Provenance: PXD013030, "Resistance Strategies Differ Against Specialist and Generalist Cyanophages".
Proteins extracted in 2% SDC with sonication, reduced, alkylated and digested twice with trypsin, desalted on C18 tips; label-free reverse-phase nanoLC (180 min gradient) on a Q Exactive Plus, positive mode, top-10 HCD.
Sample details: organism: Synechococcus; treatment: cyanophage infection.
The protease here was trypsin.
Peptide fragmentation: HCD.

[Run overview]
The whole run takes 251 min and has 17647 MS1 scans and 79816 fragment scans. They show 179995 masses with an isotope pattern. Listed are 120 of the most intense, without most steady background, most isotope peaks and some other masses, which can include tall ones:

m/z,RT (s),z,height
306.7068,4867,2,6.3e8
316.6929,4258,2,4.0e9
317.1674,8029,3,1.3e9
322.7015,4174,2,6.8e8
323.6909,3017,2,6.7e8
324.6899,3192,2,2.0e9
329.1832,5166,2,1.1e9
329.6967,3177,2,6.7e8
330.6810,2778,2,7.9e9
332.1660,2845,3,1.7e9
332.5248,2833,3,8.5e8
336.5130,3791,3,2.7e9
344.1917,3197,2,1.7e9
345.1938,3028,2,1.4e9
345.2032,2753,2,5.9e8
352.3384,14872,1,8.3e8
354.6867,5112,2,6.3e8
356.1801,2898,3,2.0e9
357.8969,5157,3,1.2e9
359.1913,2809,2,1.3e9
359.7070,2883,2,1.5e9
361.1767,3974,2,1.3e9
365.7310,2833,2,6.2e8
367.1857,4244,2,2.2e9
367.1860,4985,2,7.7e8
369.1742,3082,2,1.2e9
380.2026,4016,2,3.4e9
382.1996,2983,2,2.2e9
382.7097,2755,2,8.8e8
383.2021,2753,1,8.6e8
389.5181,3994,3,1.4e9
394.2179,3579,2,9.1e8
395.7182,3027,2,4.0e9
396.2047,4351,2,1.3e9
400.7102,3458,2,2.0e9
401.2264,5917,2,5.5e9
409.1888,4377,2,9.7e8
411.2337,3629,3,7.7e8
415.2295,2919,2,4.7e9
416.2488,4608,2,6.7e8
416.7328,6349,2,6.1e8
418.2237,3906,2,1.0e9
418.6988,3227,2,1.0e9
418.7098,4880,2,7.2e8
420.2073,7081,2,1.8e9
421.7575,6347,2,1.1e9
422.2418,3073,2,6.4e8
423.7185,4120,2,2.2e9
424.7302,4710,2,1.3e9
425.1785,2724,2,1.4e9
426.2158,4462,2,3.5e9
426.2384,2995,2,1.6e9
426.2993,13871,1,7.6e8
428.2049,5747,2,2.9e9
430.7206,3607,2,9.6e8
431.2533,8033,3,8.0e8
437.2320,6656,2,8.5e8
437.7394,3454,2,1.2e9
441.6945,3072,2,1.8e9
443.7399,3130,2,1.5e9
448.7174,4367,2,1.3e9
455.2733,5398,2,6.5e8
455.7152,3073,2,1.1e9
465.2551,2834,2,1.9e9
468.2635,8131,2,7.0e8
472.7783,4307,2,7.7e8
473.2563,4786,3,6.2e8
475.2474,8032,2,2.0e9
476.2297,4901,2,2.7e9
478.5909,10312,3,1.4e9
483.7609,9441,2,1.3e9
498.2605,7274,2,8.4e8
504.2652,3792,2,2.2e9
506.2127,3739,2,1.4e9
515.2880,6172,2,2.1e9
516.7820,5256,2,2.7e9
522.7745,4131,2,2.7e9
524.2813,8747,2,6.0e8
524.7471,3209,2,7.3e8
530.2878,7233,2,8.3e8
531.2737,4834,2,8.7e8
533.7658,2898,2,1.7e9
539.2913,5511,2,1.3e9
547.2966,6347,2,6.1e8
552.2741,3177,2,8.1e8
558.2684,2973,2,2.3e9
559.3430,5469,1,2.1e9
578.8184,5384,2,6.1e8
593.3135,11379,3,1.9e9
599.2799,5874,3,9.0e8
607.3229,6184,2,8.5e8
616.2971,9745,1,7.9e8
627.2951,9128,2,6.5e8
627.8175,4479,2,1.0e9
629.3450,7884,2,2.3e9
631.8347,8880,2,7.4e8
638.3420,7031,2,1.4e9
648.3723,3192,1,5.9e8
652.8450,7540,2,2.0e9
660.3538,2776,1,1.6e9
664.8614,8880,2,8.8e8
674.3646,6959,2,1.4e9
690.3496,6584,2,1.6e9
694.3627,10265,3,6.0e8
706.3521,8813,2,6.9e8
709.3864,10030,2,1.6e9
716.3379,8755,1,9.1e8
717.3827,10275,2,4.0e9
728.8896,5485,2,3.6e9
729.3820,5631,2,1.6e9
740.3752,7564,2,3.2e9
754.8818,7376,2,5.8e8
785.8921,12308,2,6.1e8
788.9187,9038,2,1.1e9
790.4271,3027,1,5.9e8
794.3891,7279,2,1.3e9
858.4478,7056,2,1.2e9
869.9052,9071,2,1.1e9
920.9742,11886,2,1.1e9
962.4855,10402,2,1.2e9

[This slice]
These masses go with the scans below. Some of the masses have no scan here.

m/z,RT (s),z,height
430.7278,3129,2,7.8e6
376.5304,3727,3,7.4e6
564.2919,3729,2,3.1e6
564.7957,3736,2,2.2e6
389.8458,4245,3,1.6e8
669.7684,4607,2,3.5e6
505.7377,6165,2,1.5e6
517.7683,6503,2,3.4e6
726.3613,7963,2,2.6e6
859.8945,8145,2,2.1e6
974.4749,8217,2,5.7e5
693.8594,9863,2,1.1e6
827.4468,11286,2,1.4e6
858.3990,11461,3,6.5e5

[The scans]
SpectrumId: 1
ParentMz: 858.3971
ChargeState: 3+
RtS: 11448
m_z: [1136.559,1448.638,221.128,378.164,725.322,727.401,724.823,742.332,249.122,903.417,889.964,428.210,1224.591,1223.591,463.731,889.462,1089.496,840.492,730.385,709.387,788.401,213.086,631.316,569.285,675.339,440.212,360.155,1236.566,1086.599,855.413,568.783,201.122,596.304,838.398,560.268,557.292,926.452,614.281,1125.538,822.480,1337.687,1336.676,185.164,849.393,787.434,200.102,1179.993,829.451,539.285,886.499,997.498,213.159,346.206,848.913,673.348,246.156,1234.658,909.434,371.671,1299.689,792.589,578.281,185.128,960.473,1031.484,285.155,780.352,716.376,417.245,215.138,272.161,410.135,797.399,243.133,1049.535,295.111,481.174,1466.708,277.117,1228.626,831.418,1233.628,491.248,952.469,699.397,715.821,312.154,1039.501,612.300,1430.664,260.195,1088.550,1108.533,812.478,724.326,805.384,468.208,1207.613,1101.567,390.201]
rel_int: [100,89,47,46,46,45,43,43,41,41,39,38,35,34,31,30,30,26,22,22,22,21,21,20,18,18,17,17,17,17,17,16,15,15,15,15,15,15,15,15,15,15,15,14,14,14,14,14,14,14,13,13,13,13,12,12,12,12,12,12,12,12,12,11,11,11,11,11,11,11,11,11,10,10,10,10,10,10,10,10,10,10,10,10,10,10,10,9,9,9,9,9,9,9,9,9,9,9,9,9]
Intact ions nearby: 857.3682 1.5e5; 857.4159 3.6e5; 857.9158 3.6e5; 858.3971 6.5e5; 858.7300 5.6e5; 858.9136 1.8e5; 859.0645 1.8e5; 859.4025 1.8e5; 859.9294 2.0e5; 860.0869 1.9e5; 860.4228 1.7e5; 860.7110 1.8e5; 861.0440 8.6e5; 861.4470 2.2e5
Peak labels:
m/z 1448.64: y12+
m/z 725.32: b6-NH3+
m/z 724.82: y12++
m/z 742.33: b6+
m/z 903.42: y8+
m/z 1089.50: y9+
m/z 788.40: y7+
m/z 360.16: internal PDF
m/z 1236.57: y10+
m/z 855.41: b7+
m/z 838.40: b7-NH3+
m/z 926.45: b8+
m/z 614.28: b5+
m/z 1125.54: b10+
m/z 997.50: b9+
m/z 346.21: y3+
m/z 909.43: b8-NH3+
m/z 780.35: y13-NH3++
m/z 417.25: y4+
m/z 1466.71: b13-H2O+
m/z 715.82: y12-H2O++
m/z 1108.53: b10-NH3+
m/z 724.33: b6-H2O+
m/z 468.21: b4-NH3+
Sequence: QQDLEQLAAQPDFWDDQQAAQK
Est. probability: 0.99

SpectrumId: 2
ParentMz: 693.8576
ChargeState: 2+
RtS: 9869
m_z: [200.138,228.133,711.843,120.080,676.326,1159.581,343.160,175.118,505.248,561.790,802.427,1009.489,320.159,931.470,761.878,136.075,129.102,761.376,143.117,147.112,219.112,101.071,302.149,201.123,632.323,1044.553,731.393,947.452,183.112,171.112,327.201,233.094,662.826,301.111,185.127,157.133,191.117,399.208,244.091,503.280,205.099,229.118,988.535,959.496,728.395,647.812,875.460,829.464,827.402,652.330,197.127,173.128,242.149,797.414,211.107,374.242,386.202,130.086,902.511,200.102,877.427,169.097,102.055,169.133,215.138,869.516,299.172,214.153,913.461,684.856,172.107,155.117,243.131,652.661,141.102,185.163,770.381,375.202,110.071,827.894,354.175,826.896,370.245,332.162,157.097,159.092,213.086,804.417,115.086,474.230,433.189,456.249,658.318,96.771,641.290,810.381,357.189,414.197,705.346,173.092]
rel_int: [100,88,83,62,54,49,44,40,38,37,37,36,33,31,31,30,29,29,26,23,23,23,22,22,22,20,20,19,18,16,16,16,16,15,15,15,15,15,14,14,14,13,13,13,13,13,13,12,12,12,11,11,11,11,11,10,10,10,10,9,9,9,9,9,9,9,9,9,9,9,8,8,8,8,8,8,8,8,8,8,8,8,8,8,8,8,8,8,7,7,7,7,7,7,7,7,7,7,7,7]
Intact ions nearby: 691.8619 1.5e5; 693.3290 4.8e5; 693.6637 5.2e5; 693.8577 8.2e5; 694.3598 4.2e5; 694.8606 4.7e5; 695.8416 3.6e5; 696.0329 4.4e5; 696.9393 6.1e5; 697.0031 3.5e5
Peak labels:
m/z 200.14: a2+
m/z 228.13: b2+
m/z 1159.58: y11+
m/z 343.16: b3+
m/z 802.43: y8+
m/z 931.47: y9+
m/z 129.10: y1-H2O+
m/z 147.11: y1+
m/z 632.32: y6+
m/z 1044.55: y10+
m/z 731.39: y7+
m/z 503.28: y5+
m/z 211.11: b2-NH3+
m/z 374.24: y4+
m/z 130.09: y1-NH3+
m/z 102.06: immonium E
m/z 913.46: y9-H2O+
m/z 684.86: parent-H2O++
m/z 456.25: b4+
Sequence: NLDLEAVEEGAVK
Est. probability: 0.99

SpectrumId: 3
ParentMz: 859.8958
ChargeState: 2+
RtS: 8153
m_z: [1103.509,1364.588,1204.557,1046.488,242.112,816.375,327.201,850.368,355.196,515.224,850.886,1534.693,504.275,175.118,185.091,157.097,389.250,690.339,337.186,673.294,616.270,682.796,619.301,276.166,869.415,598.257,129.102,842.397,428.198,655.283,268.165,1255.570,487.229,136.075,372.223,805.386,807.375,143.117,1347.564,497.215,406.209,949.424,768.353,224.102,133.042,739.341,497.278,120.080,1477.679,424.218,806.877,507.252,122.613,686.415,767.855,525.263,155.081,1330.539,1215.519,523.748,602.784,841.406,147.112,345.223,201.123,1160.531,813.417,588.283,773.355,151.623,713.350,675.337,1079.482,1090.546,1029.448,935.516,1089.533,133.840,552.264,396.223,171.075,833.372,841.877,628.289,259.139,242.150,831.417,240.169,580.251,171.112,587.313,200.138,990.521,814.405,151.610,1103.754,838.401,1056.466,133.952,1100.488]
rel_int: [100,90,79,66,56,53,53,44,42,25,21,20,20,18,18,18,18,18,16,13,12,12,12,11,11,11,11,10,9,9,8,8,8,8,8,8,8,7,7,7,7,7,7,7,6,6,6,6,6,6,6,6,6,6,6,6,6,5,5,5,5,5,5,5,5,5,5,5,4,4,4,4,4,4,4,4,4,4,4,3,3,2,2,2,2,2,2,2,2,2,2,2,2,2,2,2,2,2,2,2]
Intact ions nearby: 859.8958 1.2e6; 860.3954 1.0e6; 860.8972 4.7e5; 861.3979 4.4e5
Peak labels:
m/z 1103.51: y10+
m/z 1364.59: y12+
m/z 1204.56: y11+
m/z 1046.49: y9+
m/z 242.11: b3+
m/z 816.38: y15++
m/z 327.20: a4+
m/z 850.37: y7+
m/z 355.20: b4+
m/z 515.22: b5+
m/z 850.89: parent-H2O++
m/z 1534.69: y14+
m/z 504.28: y4+
m/z 175.12: y1+
m/z 185.09: b2+
m/z 157.10: a2+
m/z 389.25: y3+
m/z 690.34: y6+
m/z 337.19: b4-H2O+
m/z 673.29: b7+
m/z 616.27: b6+
m/z 682.80: y12++
m/z 619.30: y5+
m/z 276.17: y2+
m/z 869.42: b9+
m/z 598.26: b6-H2O+
m/z 428.20: internal PGLC[Carbamidomethyl]
m/z 655.28: b7-H2O+
m/z 268.17: internal PGL
m/z 487.23: a5+
m/z 372.22: y3-NH3+
m/z 807.38: y15-H2O++
m/z 143.12: internal GL-CO
m/z 1347.56: y12-NH3+
m/z 497.22: b5-H2O+
m/z 768.35: y14++ isotope
m/z 224.10: b3-H2O+
m/z 133.04: immonium C(cam)
m/z 739.34: y13++
m/z 1477.68: y13+
m/z 767.86: y14++
m/z 155.08: internal PG
m/z 1330.54: b13+
m/z 1215.52: b12+
m/z 523.75: y9++
m/z 602.78: y11++
m/z 1029.45: b10+
m/z 552.26: y10++
m/z 259.14: y2-NH3+
m/z 171.11: internal GL
m/z 1100.49: b11+
Sequence: SPGLC[Carbamidomethyl]TGPVC[Carbamidomethyl]ADDITR
Est. probability: 0.99

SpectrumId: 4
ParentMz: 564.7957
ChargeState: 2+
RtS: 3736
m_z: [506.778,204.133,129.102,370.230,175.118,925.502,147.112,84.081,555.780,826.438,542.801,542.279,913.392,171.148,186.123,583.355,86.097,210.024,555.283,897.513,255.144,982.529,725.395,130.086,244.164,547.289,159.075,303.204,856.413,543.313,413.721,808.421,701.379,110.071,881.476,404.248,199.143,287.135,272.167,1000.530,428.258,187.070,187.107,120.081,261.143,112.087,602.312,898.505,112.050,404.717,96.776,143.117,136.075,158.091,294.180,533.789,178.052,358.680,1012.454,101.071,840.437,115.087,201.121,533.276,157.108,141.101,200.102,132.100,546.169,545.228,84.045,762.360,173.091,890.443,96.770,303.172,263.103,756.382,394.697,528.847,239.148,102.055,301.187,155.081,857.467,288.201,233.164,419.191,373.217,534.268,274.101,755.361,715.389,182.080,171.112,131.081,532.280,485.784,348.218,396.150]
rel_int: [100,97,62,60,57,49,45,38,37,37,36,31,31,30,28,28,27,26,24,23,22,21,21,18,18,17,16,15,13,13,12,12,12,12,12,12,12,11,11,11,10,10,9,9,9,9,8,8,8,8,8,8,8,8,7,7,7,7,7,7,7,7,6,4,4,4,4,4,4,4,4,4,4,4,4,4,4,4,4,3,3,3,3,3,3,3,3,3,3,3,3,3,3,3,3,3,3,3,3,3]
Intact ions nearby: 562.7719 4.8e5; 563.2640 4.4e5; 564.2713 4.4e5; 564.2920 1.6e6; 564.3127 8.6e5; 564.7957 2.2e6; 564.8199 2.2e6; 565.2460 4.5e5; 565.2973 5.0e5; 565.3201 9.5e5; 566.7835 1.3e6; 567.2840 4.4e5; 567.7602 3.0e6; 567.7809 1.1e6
Peak labels:
m/z 506.78: y9++
m/z 370.23: y6++
m/z 175.12: y1+
m/z 555.78: parent-NH3++
m/z 583.36: y5+
m/z 86.10: immonium L/I
m/z 555.28: parent-H2O++
m/z 255.14: y2-NH3+
m/z 159.08: a2+
m/z 856.41: b8+
m/z 272.17: y2+
m/z 187.07: b2+
m/z 112.09: immonium R-NH3
m/z 158.09: y1-NH3+
m/z 157.11: y1-H2O+
m/z 545.23: b5+
m/z 373.22: y3+
m/z 274.10: b3+
m/z 755.36: b7+
Sequence: DASDRPLTPR picked at isotope +1
Est. probability: 0.99

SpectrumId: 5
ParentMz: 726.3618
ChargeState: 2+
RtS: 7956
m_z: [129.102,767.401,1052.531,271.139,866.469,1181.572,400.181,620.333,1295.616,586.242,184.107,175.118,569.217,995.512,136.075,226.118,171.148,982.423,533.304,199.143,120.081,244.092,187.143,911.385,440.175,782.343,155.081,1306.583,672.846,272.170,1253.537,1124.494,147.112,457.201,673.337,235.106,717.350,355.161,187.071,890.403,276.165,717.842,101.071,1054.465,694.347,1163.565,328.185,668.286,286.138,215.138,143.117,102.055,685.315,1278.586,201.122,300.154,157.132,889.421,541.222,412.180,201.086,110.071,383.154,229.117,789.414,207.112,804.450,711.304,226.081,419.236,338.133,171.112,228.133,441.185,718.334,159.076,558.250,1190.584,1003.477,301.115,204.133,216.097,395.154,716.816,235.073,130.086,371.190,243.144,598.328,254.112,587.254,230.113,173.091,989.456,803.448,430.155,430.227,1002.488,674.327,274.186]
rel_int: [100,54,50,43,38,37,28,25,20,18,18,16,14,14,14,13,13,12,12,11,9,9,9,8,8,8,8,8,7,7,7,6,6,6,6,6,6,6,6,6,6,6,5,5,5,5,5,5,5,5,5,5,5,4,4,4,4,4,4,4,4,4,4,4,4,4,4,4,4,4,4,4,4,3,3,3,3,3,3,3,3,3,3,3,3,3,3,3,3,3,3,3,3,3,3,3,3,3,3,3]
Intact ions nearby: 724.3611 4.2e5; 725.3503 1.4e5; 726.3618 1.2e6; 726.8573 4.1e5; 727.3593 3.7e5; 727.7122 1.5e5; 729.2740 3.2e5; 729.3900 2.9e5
Peak labels:
m/z 129.10: a1+
m/z 767.40: y7+
m/z 1052.53: y10+
m/z 271.14: b2+
m/z 866.47: y8+
m/z 1181.57: y11+
m/z 400.18: b3+
m/z 620.33: y6+
m/z 1295.62: y12+
m/z 586.24: b5+
m/z 175.12: y1+
m/z 569.22: b5-NH3+
m/z 995.51: y9+
m/z 533.30: y5+
m/z 120.08: immonium F
m/z 244.09: internal NE
m/z 187.14: internal IT-CO
m/z 440.18: b4-NH3+
m/z 457.20: b4+
m/z 235.11: internal FS
m/z 717.35: parent-H2O++
m/z 187.07: internal EG
m/z 276.17: y2+
m/z 717.84: parent-NH3++
m/z 1163.57: y11-H2O+
m/z 668.29: b6-NH3+
m/z 286.14: internal GEV
m/z 215.14: internal IT
m/z 102.06: immonium E
m/z 685.32: b6+
m/z 1278.59: y12-NH3+
m/z 201.12: internal SI
m/z 383.15: b3-NH3+
m/z 229.12: internal EV
m/z 207.11: internal FS-CO
m/z 226.08: internal NE-H2O
m/z 159.08: internal EG-CO
m/z 558.25: a5+
m/z 301.12: internal NEG
m/z 216.10: internal NE-CO
m/z 243.14: a2+
m/z 254.11: b2-NH3+
m/z 430.16: internal NEGE
Sequence: [Carbamidomethyl]-VNEGEVFSGSITR
Est. probability: 0.40

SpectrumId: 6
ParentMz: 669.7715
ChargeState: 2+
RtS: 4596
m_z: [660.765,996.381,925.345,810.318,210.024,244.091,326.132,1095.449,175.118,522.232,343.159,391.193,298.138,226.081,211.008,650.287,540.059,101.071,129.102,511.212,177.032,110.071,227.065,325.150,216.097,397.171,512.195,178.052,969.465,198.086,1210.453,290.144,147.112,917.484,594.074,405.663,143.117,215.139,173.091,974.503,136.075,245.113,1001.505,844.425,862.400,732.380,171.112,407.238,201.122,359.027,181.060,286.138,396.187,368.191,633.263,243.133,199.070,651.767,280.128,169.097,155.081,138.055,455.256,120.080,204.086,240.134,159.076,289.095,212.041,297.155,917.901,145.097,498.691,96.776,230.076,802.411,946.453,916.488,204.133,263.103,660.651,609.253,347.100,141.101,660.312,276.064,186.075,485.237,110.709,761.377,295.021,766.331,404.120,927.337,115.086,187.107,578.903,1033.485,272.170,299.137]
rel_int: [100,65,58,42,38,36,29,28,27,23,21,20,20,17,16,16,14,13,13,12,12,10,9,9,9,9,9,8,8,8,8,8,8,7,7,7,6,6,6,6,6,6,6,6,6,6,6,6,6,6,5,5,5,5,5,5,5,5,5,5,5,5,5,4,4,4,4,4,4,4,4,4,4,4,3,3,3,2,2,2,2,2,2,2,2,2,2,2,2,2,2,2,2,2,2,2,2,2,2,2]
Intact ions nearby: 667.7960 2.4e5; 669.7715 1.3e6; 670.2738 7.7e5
Peak labels:
m/z 660.77: parent-H2O++
m/z 996.38: y8+
m/z 925.35: y7+
m/z 810.32: y6+
m/z 244.09: b2+
m/z 326.13: b3-NH3+
m/z 1095.45: y9+
m/z 175.12: y1+
m/z 522.23: y4+
m/z 343.16: b3+
m/z 391.19: y3+
m/z 226.08: b2-H2O+
m/z 650.29: y5+
m/z 101.07: a1+
m/z 511.21: b5-H2O+
m/z 227.07: b2-NH3+
m/z 325.15: b3-H2O+
m/z 216.10: a2+
m/z 397.17: b4-NH3+
m/z 512.20: b5-NH3+
m/z 290.14: y2+
m/z 405.66: y6++
m/z 143.12: internal VA-CO
m/z 171.11: internal VA
m/z 286.14: internal DVA
m/z 396.19: b4-H2O+
m/z 633.26: y5-NH3+
m/z 289.10: internal C[Carbamidomethyl]Q
m/z 498.69: y8++
m/z 347.10: internal ADC[Carbamidomethyl]
m/z 276.06: internal DC[Carbamidomethyl]
m/z 404.12: internal DC[Carbamidomethyl]Q
Sequence: QDVADC[Carbamidomethyl]QMTDR
Est. probability: 0.99

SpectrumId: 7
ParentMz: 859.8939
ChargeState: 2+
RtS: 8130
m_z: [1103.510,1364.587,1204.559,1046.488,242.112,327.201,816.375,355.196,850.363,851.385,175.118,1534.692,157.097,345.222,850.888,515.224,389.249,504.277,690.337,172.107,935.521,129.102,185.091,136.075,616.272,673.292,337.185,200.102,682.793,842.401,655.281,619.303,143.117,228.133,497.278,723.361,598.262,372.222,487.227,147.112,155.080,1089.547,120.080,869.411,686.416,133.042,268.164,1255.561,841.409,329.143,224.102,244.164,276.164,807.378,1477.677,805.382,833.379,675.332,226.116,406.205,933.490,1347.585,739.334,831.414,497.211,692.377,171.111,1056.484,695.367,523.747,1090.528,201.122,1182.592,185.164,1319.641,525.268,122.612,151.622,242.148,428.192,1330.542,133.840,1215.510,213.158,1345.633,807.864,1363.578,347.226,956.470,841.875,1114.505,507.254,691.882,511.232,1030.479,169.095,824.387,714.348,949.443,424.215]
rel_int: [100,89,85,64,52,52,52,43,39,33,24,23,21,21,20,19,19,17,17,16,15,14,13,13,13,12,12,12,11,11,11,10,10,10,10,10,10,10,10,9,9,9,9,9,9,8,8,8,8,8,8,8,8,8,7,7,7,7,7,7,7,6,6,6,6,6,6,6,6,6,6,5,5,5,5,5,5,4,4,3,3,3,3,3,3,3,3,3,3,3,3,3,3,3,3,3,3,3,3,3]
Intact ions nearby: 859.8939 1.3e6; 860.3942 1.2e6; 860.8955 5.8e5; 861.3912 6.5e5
The same precursor as scan 3 and at about the same time. The peaks in common include scan 3's y10+, y11+, y12+, y12++, y13+, y13++, y14+ and y15++.
Peak labels:
m/z 1103.51: y10+
m/z 1364.59: y12+
m/z 1204.56: y11+
m/z 1046.49: y9+
m/z 242.11: b3+
m/z 327.20: a4+
m/z 816.38: y15++
m/z 355.20: b4+
m/z 850.36: y7+
m/z 851.39: parent-NH3++
m/z 175.12: y1+
m/z 1534.69: y14+
m/z 157.10: a2+
m/z 850.89: parent-H2O++
m/z 515.22: b5+
m/z 389.25: y3+
m/z 504.28: y4+
m/z 690.34: y6+
m/z 185.09: b2+
m/z 616.27: b6+
m/z 673.29: b7+
m/z 337.19: b4-H2O+
m/z 682.79: y12++
m/z 655.28: b7-H2O+
m/z 619.30: y5+
m/z 143.12: internal GL-CO
m/z 598.26: b6-H2O+
m/z 372.22: y3-NH3+
m/z 487.23: a5+
m/z 155.08: internal PG
m/z 869.41: b9+
m/z 133.04: immonium C(cam)
m/z 268.16: internal PGL
m/z 224.10: b3-H2O+
m/z 276.16: y2+
m/z 807.38: y15-H2O++
m/z 1477.68: y13+
m/z 739.33: y13++
m/z 497.21: b5-H2O+
m/z 171.11: internal GL
m/z 523.75: y9++
m/z 428.19: internal PGLC[Carbamidomethyl]
m/z 1330.54: b13+
m/z 1215.51: b12+
m/z 807.86: y15-NH3++
m/z 949.44: y8+
Sequence: SPGLC[Carbamidomethyl]TGPVC[Carbamidomethyl]ADDITR
Est. probability: 0.99

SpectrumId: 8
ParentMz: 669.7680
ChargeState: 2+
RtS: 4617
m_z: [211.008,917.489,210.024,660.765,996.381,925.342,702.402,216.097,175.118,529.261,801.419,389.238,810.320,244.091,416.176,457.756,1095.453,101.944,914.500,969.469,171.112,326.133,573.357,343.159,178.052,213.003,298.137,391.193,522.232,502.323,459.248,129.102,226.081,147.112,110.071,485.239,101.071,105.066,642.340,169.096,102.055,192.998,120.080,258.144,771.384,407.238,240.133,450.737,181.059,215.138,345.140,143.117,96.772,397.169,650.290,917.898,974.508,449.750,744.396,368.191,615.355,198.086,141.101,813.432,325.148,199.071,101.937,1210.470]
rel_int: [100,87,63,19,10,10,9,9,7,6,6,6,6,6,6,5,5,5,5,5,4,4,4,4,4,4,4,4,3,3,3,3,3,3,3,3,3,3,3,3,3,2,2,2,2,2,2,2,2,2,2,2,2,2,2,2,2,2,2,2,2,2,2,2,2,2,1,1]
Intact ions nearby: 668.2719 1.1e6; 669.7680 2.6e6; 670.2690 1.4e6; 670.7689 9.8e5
The same precursor as scan 6 and at about the same time. The peaks in common include that scan's y1+, y3+, y4+, y5+, y6+, y7+, y8+ and y9+.
Peak labels:
m/z 660.77: parent-H2O++
m/z 996.38: y8+
m/z 925.34: y7+
m/z 216.10: a2+
m/z 175.12: y1+
m/z 810.32: y6+
m/z 244.09: b2+
m/z 1095.45: y9+
m/z 326.13: b3-NH3+
m/z 343.16: b3+
m/z 391.19: y3+
m/z 522.23: y4+
m/z 226.08: b2-H2O+
m/z 101.07: a1+
m/z 397.17: b4-NH3+
m/z 650.29: y5+
m/z 325.15: b3-H2O+
m/z 1210.47: y10+
Sequence: QDVADC[Carbamidomethyl]QMTDR
Est. probability: 0.90

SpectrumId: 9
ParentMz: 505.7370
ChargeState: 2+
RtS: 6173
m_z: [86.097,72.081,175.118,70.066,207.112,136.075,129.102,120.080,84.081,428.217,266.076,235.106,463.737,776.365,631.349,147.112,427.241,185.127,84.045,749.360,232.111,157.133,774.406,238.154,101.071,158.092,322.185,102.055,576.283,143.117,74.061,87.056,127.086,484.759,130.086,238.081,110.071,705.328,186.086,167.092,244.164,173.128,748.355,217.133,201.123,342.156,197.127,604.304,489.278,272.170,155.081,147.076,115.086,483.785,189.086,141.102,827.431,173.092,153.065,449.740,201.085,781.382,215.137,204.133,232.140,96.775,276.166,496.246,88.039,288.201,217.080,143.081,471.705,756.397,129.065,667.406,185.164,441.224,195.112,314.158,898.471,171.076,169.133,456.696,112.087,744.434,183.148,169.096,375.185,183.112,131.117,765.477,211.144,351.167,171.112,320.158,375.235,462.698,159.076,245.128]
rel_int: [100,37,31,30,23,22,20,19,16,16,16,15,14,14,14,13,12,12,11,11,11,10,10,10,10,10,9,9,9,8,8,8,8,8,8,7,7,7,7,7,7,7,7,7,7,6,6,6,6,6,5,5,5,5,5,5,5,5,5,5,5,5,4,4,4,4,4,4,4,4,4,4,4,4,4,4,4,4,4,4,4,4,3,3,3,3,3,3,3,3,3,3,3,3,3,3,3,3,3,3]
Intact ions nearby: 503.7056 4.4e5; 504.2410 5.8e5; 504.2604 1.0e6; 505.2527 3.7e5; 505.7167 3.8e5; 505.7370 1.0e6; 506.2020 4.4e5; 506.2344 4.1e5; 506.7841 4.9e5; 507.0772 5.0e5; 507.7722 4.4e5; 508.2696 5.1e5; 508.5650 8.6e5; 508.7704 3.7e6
Peak labels:
m/z 175.12: y1+
m/z 207.11: a2+
m/z 136.08: immonium Y
m/z 235.11: b2+
m/z 776.37: y7+
m/z 84.05: immonium E-H2O
m/z 158.09: y1-NH3+
m/z 102.06: immonium E
m/z 576.28: y5+
m/z 705.33: y6+
m/z 232.14: y2+
m/z 112.09: immonium R-NH3
Sequence: AYAEAWSGR
Est. probability: 0.99

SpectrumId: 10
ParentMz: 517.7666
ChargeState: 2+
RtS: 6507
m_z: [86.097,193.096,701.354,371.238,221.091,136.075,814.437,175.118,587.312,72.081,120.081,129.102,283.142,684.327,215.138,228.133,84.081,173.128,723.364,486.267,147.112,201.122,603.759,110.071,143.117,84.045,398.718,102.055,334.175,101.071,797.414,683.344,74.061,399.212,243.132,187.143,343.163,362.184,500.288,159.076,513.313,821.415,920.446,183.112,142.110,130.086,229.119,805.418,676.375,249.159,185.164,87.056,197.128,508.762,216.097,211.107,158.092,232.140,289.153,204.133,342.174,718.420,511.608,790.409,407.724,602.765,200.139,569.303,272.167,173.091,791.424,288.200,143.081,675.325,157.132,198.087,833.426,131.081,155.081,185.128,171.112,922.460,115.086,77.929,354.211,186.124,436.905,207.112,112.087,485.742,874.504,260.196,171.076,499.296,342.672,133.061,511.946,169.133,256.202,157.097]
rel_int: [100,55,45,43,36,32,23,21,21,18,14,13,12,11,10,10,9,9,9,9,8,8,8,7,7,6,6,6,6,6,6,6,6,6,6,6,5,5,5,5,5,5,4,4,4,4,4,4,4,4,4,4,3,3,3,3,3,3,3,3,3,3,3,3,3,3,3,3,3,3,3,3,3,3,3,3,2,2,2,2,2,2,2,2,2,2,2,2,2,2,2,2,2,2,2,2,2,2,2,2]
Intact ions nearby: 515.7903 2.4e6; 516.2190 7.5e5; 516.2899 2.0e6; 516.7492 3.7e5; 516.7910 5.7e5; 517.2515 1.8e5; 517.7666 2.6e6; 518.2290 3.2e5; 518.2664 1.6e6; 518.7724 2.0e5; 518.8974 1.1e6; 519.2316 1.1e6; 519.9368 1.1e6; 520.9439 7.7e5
Peak labels:
m/z 86.10: immonium L/I
m/z 193.10: a2+
m/z 701.35: y6+
m/z 371.24: y3+
m/z 221.09: b2+
m/z 136.08: immonium Y
m/z 814.44: y7+
m/z 175.12: y1+
m/z 587.31: y5+
m/z 72.08: immonium V
m/z 684.33: y6-NH3+
m/z 228.13: internal LN
m/z 486.27: y4+
m/z 398.72: y7-H2O++
m/z 334.18: b3+
m/z 797.41: y7-NH3+
m/z 683.34: y6-H2O+
m/z 74.06: immonium T
m/z 399.21: y7-NH3++
m/z 87.06: immonium N
m/z 197.13: internal PV
m/z 508.76: parent-H2O++
m/z 216.10: internal NT
m/z 158.09: y1-NH3+
m/z 342.17: y6-H2O++
m/z 407.72: y7++
m/z 200.14: internal LN-CO
m/z 569.30: y5-H2O+
m/z 198.09: internal NT-H2O
m/z 354.21: y3-NH3+
m/z 112.09: immonium R-NH3
m/z 342.67: y6-NH3++
m/z 169.13: internal PV-CO
Sequence: GYLNTDPVR
Est. probability: 0.99
Probably co-isolated: IDEYGPIAR, 2+, precursor 517.27. Ions: b2+ 229.12, y5+ 513.31, y6+ 676.38, y7+ 805.42, y8+ 920.45

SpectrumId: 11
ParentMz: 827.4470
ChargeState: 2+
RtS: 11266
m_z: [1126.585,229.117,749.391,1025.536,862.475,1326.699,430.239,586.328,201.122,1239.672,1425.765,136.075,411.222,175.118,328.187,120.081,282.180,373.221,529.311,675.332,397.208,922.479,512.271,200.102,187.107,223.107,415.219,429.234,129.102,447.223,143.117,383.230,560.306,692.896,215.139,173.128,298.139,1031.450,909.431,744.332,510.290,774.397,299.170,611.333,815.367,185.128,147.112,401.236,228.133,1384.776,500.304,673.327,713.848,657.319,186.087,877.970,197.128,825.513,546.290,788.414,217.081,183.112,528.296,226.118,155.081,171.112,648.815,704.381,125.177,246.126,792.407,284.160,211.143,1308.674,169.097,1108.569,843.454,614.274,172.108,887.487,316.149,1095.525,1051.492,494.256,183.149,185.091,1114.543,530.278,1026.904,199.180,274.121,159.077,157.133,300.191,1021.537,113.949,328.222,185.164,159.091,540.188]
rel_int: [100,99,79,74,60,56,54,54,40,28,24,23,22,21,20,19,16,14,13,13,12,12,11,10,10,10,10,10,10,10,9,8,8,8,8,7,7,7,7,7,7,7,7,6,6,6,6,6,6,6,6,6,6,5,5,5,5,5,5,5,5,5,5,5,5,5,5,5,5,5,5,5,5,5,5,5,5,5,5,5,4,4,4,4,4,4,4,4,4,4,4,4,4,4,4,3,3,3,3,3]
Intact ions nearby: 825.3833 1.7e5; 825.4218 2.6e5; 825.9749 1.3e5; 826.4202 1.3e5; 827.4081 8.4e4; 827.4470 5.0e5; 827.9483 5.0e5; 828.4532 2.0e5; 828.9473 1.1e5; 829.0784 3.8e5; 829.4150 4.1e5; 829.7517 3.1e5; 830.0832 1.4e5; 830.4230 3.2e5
Peak labels:
m/z 1126.59: y10+
m/z 229.12: b2+
m/z 749.39: y7+
m/z 1025.54: y9+
m/z 862.48: y8+
m/z 1326.70: y12+
m/z 430.24: y4+
m/z 586.33: y6+
m/z 201.12: a2+
m/z 1239.67: y11+
m/z 1425.77: y13+
m/z 136.08: immonium Y
m/z 175.12: y1+
m/z 328.19: b3+
m/z 373.22: y3+
m/z 529.31: y5+
m/z 397.21: b4-H2O+
m/z 187.11: internal VS
m/z 415.22: b4+
m/z 429.23: internal EVSL
m/z 215.14: internal LT
m/z 298.14: internal EVS-H2O
m/z 510.29: b5-H2O+
m/z 774.40: b7-H2O+
m/z 611.33: b6-H2O+
m/z 401.24: internal VSLT
m/z 500.30: a5+
m/z 197.13: internal LT-H2O
m/z 528.30: b5+
m/z 155.08: internal GP
m/z 704.38: y13-H2O++
m/z 792.41: b7+
m/z 169.10: internal VS-H2O
m/z 1108.57: y10-H2O+
m/z 887.49: b8-H2O+
m/z 316.15: internal EVS
m/z 300.19: a3+
Sequence: VEVSLTYIYGVGPTR
Est. probability: 0.99

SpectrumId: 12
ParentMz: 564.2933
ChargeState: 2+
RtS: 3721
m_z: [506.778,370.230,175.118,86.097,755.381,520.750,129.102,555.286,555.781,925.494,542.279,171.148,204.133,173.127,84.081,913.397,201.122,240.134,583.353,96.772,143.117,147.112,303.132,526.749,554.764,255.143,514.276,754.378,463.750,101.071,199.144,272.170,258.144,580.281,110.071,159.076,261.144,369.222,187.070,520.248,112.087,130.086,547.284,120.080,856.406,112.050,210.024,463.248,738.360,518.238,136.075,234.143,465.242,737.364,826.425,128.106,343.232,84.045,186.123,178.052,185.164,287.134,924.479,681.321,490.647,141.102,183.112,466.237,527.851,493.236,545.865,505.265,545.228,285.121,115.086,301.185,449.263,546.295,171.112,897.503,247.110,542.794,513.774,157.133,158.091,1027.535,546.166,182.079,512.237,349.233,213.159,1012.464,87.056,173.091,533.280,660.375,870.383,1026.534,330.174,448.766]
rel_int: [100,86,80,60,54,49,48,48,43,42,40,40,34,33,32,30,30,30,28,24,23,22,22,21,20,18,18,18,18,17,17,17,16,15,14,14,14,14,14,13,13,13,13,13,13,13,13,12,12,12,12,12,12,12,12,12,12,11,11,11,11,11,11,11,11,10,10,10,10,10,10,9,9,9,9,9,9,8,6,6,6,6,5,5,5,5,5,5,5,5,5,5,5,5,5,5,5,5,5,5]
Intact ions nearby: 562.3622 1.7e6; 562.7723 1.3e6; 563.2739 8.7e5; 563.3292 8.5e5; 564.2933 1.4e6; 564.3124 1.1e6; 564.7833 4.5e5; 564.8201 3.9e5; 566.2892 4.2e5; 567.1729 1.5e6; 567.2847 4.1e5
Peak labels:
m/z 506.78: y9++
m/z 370.23: y6++
m/z 175.12: y1+
m/z 86.10: immonium L/I
m/z 555.29: parent-H2O++
m/z 555.78: parent-NH3++
m/z 583.35: y5+
m/z 255.14: y2-NH3+
m/z 272.17: y2+
m/z 159.08: a2+
m/z 187.07: b2+
m/z 112.09: immonium R-NH3
m/z 856.41: b8+
m/z 924.48: y8-NH3+
m/z 545.23: b5+
m/z 158.09: y1-NH3+
Sequence: DASDRPLTPR
Est. probability: 0.99

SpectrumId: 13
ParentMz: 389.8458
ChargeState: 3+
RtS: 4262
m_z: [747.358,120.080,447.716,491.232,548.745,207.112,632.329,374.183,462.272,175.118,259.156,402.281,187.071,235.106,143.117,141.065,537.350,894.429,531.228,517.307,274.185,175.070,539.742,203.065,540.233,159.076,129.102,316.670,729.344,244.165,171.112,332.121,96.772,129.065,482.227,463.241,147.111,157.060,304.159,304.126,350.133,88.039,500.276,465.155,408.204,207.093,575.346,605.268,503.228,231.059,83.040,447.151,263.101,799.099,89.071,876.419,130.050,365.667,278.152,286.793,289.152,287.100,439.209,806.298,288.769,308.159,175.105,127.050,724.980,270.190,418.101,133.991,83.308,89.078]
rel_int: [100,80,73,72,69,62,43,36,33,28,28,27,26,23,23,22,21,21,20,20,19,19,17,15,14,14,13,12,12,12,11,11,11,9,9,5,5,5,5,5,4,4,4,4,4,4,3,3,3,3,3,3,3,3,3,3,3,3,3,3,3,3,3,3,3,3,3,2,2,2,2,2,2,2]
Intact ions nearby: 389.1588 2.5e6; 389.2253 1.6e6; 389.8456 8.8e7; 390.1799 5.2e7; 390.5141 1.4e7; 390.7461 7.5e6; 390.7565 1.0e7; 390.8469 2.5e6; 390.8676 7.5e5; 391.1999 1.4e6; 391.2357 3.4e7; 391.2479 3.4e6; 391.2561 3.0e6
Peak labels: no assignments
Sequence: no reliable match

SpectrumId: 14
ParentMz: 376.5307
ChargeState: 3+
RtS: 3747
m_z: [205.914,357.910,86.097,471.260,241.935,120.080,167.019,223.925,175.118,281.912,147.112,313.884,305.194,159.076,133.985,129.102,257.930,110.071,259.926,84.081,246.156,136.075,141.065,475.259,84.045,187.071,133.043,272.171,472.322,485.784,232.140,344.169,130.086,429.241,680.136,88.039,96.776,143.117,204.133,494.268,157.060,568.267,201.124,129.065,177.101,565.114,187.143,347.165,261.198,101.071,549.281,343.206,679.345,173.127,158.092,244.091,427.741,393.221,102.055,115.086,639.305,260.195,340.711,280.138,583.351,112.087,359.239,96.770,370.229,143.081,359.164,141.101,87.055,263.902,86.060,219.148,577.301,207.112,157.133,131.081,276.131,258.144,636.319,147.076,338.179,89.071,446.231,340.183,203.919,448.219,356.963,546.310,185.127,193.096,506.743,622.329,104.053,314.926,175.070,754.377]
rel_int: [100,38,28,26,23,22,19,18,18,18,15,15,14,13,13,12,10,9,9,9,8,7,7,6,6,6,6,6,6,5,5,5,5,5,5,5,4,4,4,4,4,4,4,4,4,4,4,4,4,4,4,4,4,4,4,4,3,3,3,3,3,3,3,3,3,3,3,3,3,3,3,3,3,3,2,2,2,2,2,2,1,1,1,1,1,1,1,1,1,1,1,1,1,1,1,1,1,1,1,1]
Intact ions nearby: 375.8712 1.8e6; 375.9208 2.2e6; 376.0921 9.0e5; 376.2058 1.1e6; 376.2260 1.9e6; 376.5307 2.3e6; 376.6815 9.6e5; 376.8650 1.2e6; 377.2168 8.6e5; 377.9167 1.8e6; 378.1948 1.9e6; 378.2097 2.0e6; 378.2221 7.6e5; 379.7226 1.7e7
Same neutral mass as scan 12, at another charge and at about the same time. The peaks in common include that scan's b2+, y1+, y2+, y5+ and y6++.
Peak labels:
m/z 86.10: immonium L/I
m/z 471.26: y8++
m/z 175.12: y1+
m/z 159.08: a2+
m/z 187.07: b2+
m/z 272.17: y2+
m/z 88.04: a1+
m/z 158.09: y1-NH3+
m/z 427.74: y7++
m/z 583.35: y5+
m/z 112.09: immonium R-NH3
m/z 370.23: y6++
Sequence: DASDRPLTPR
Est. probability: 0.99

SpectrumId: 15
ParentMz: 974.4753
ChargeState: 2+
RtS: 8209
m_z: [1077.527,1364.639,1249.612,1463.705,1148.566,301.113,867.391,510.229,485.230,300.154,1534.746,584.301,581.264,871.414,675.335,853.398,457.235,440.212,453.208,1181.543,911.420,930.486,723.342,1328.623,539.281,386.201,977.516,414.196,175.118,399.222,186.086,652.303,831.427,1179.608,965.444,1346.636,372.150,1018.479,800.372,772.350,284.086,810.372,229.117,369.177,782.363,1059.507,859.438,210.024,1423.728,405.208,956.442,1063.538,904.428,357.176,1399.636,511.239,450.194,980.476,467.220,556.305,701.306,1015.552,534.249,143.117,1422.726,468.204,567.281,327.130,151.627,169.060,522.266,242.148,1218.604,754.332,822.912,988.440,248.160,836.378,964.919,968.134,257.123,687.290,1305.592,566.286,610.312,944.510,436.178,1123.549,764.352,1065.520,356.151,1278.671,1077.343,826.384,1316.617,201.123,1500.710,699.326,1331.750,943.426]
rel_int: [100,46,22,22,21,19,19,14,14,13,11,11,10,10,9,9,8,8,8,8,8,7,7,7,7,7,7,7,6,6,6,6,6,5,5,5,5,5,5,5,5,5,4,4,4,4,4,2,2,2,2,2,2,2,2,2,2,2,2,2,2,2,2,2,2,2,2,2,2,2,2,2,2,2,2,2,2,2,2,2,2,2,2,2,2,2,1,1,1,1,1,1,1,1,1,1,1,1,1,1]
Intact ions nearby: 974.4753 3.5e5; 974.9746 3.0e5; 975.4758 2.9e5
Peak labels:
m/z 1077.53: y12+
m/z 1364.64: y15+
m/z 1249.61: y14+
m/z 1463.71: y16+
m/z 1148.57: y13+
m/z 301.11: b3+
m/z 867.39: y10+
m/z 510.23: y5+
m/z 485.23: b5+
m/z 300.15: internal DLA
m/z 1534.75: y17+
m/z 584.30: b6+
m/z 581.26: y6+
m/z 871.41: b9+
m/z 853.40: b9-H2O+
m/z 457.24: a5+
m/z 453.21: y4+
m/z 723.34: y8+
m/z 386.20: a4+
m/z 414.20: b4+
m/z 399.22: internal DLAV
m/z 186.09: b2+
m/z 652.30: y7+
m/z 1346.64: y15-H2O+
m/z 800.37: b8+
m/z 284.09: b3-NH3+
m/z 810.37: y9+
m/z 229.12: internal DL
m/z 782.36: b8-H2O+
m/z 1063.54: b11-H2O+
m/z 357.18: internal QDL
m/z 980.48: y11+
m/z 467.22: b5-H2O+
m/z 556.31: a6+
m/z 468.20: b5-NH3+
m/z 567.28: b6-NH3+
m/z 169.06: b2-NH3+
m/z 566.29: b6-H2O+
m/z 356.15: y3+
m/z 201.12: internal DL-CO
m/z 699.33: b7+
Sequence: GQDLAVDTAPIGSAAAGPHAE
Est. probability: 0.99

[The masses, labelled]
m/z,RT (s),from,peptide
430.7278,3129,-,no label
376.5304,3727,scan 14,DASDRPLTPR
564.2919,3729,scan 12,DASDRPLTPR
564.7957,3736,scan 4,DASDRPLTPR picked at isotope +1
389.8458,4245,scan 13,no label
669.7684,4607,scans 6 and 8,QDVADC[Carbamidomethyl]QMTDR
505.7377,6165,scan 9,AYAEAWSGR
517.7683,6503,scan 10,GYLNTDPVR
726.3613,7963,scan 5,[Carbamidomethyl]-VNEGEVFSGSITR (only a guess)
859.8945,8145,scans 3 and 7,SPGLC[Carbamidomethyl]TGPVC[Carbamidomethyl]ADDITR
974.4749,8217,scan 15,GQDLAVDTAPIGSAAAGPHAE
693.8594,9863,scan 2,NLDLEAVEEGAVK
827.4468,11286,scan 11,VEVSLTYIYGVGPTR
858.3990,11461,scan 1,QQDLEQLAAQPDFWDDQQAAQK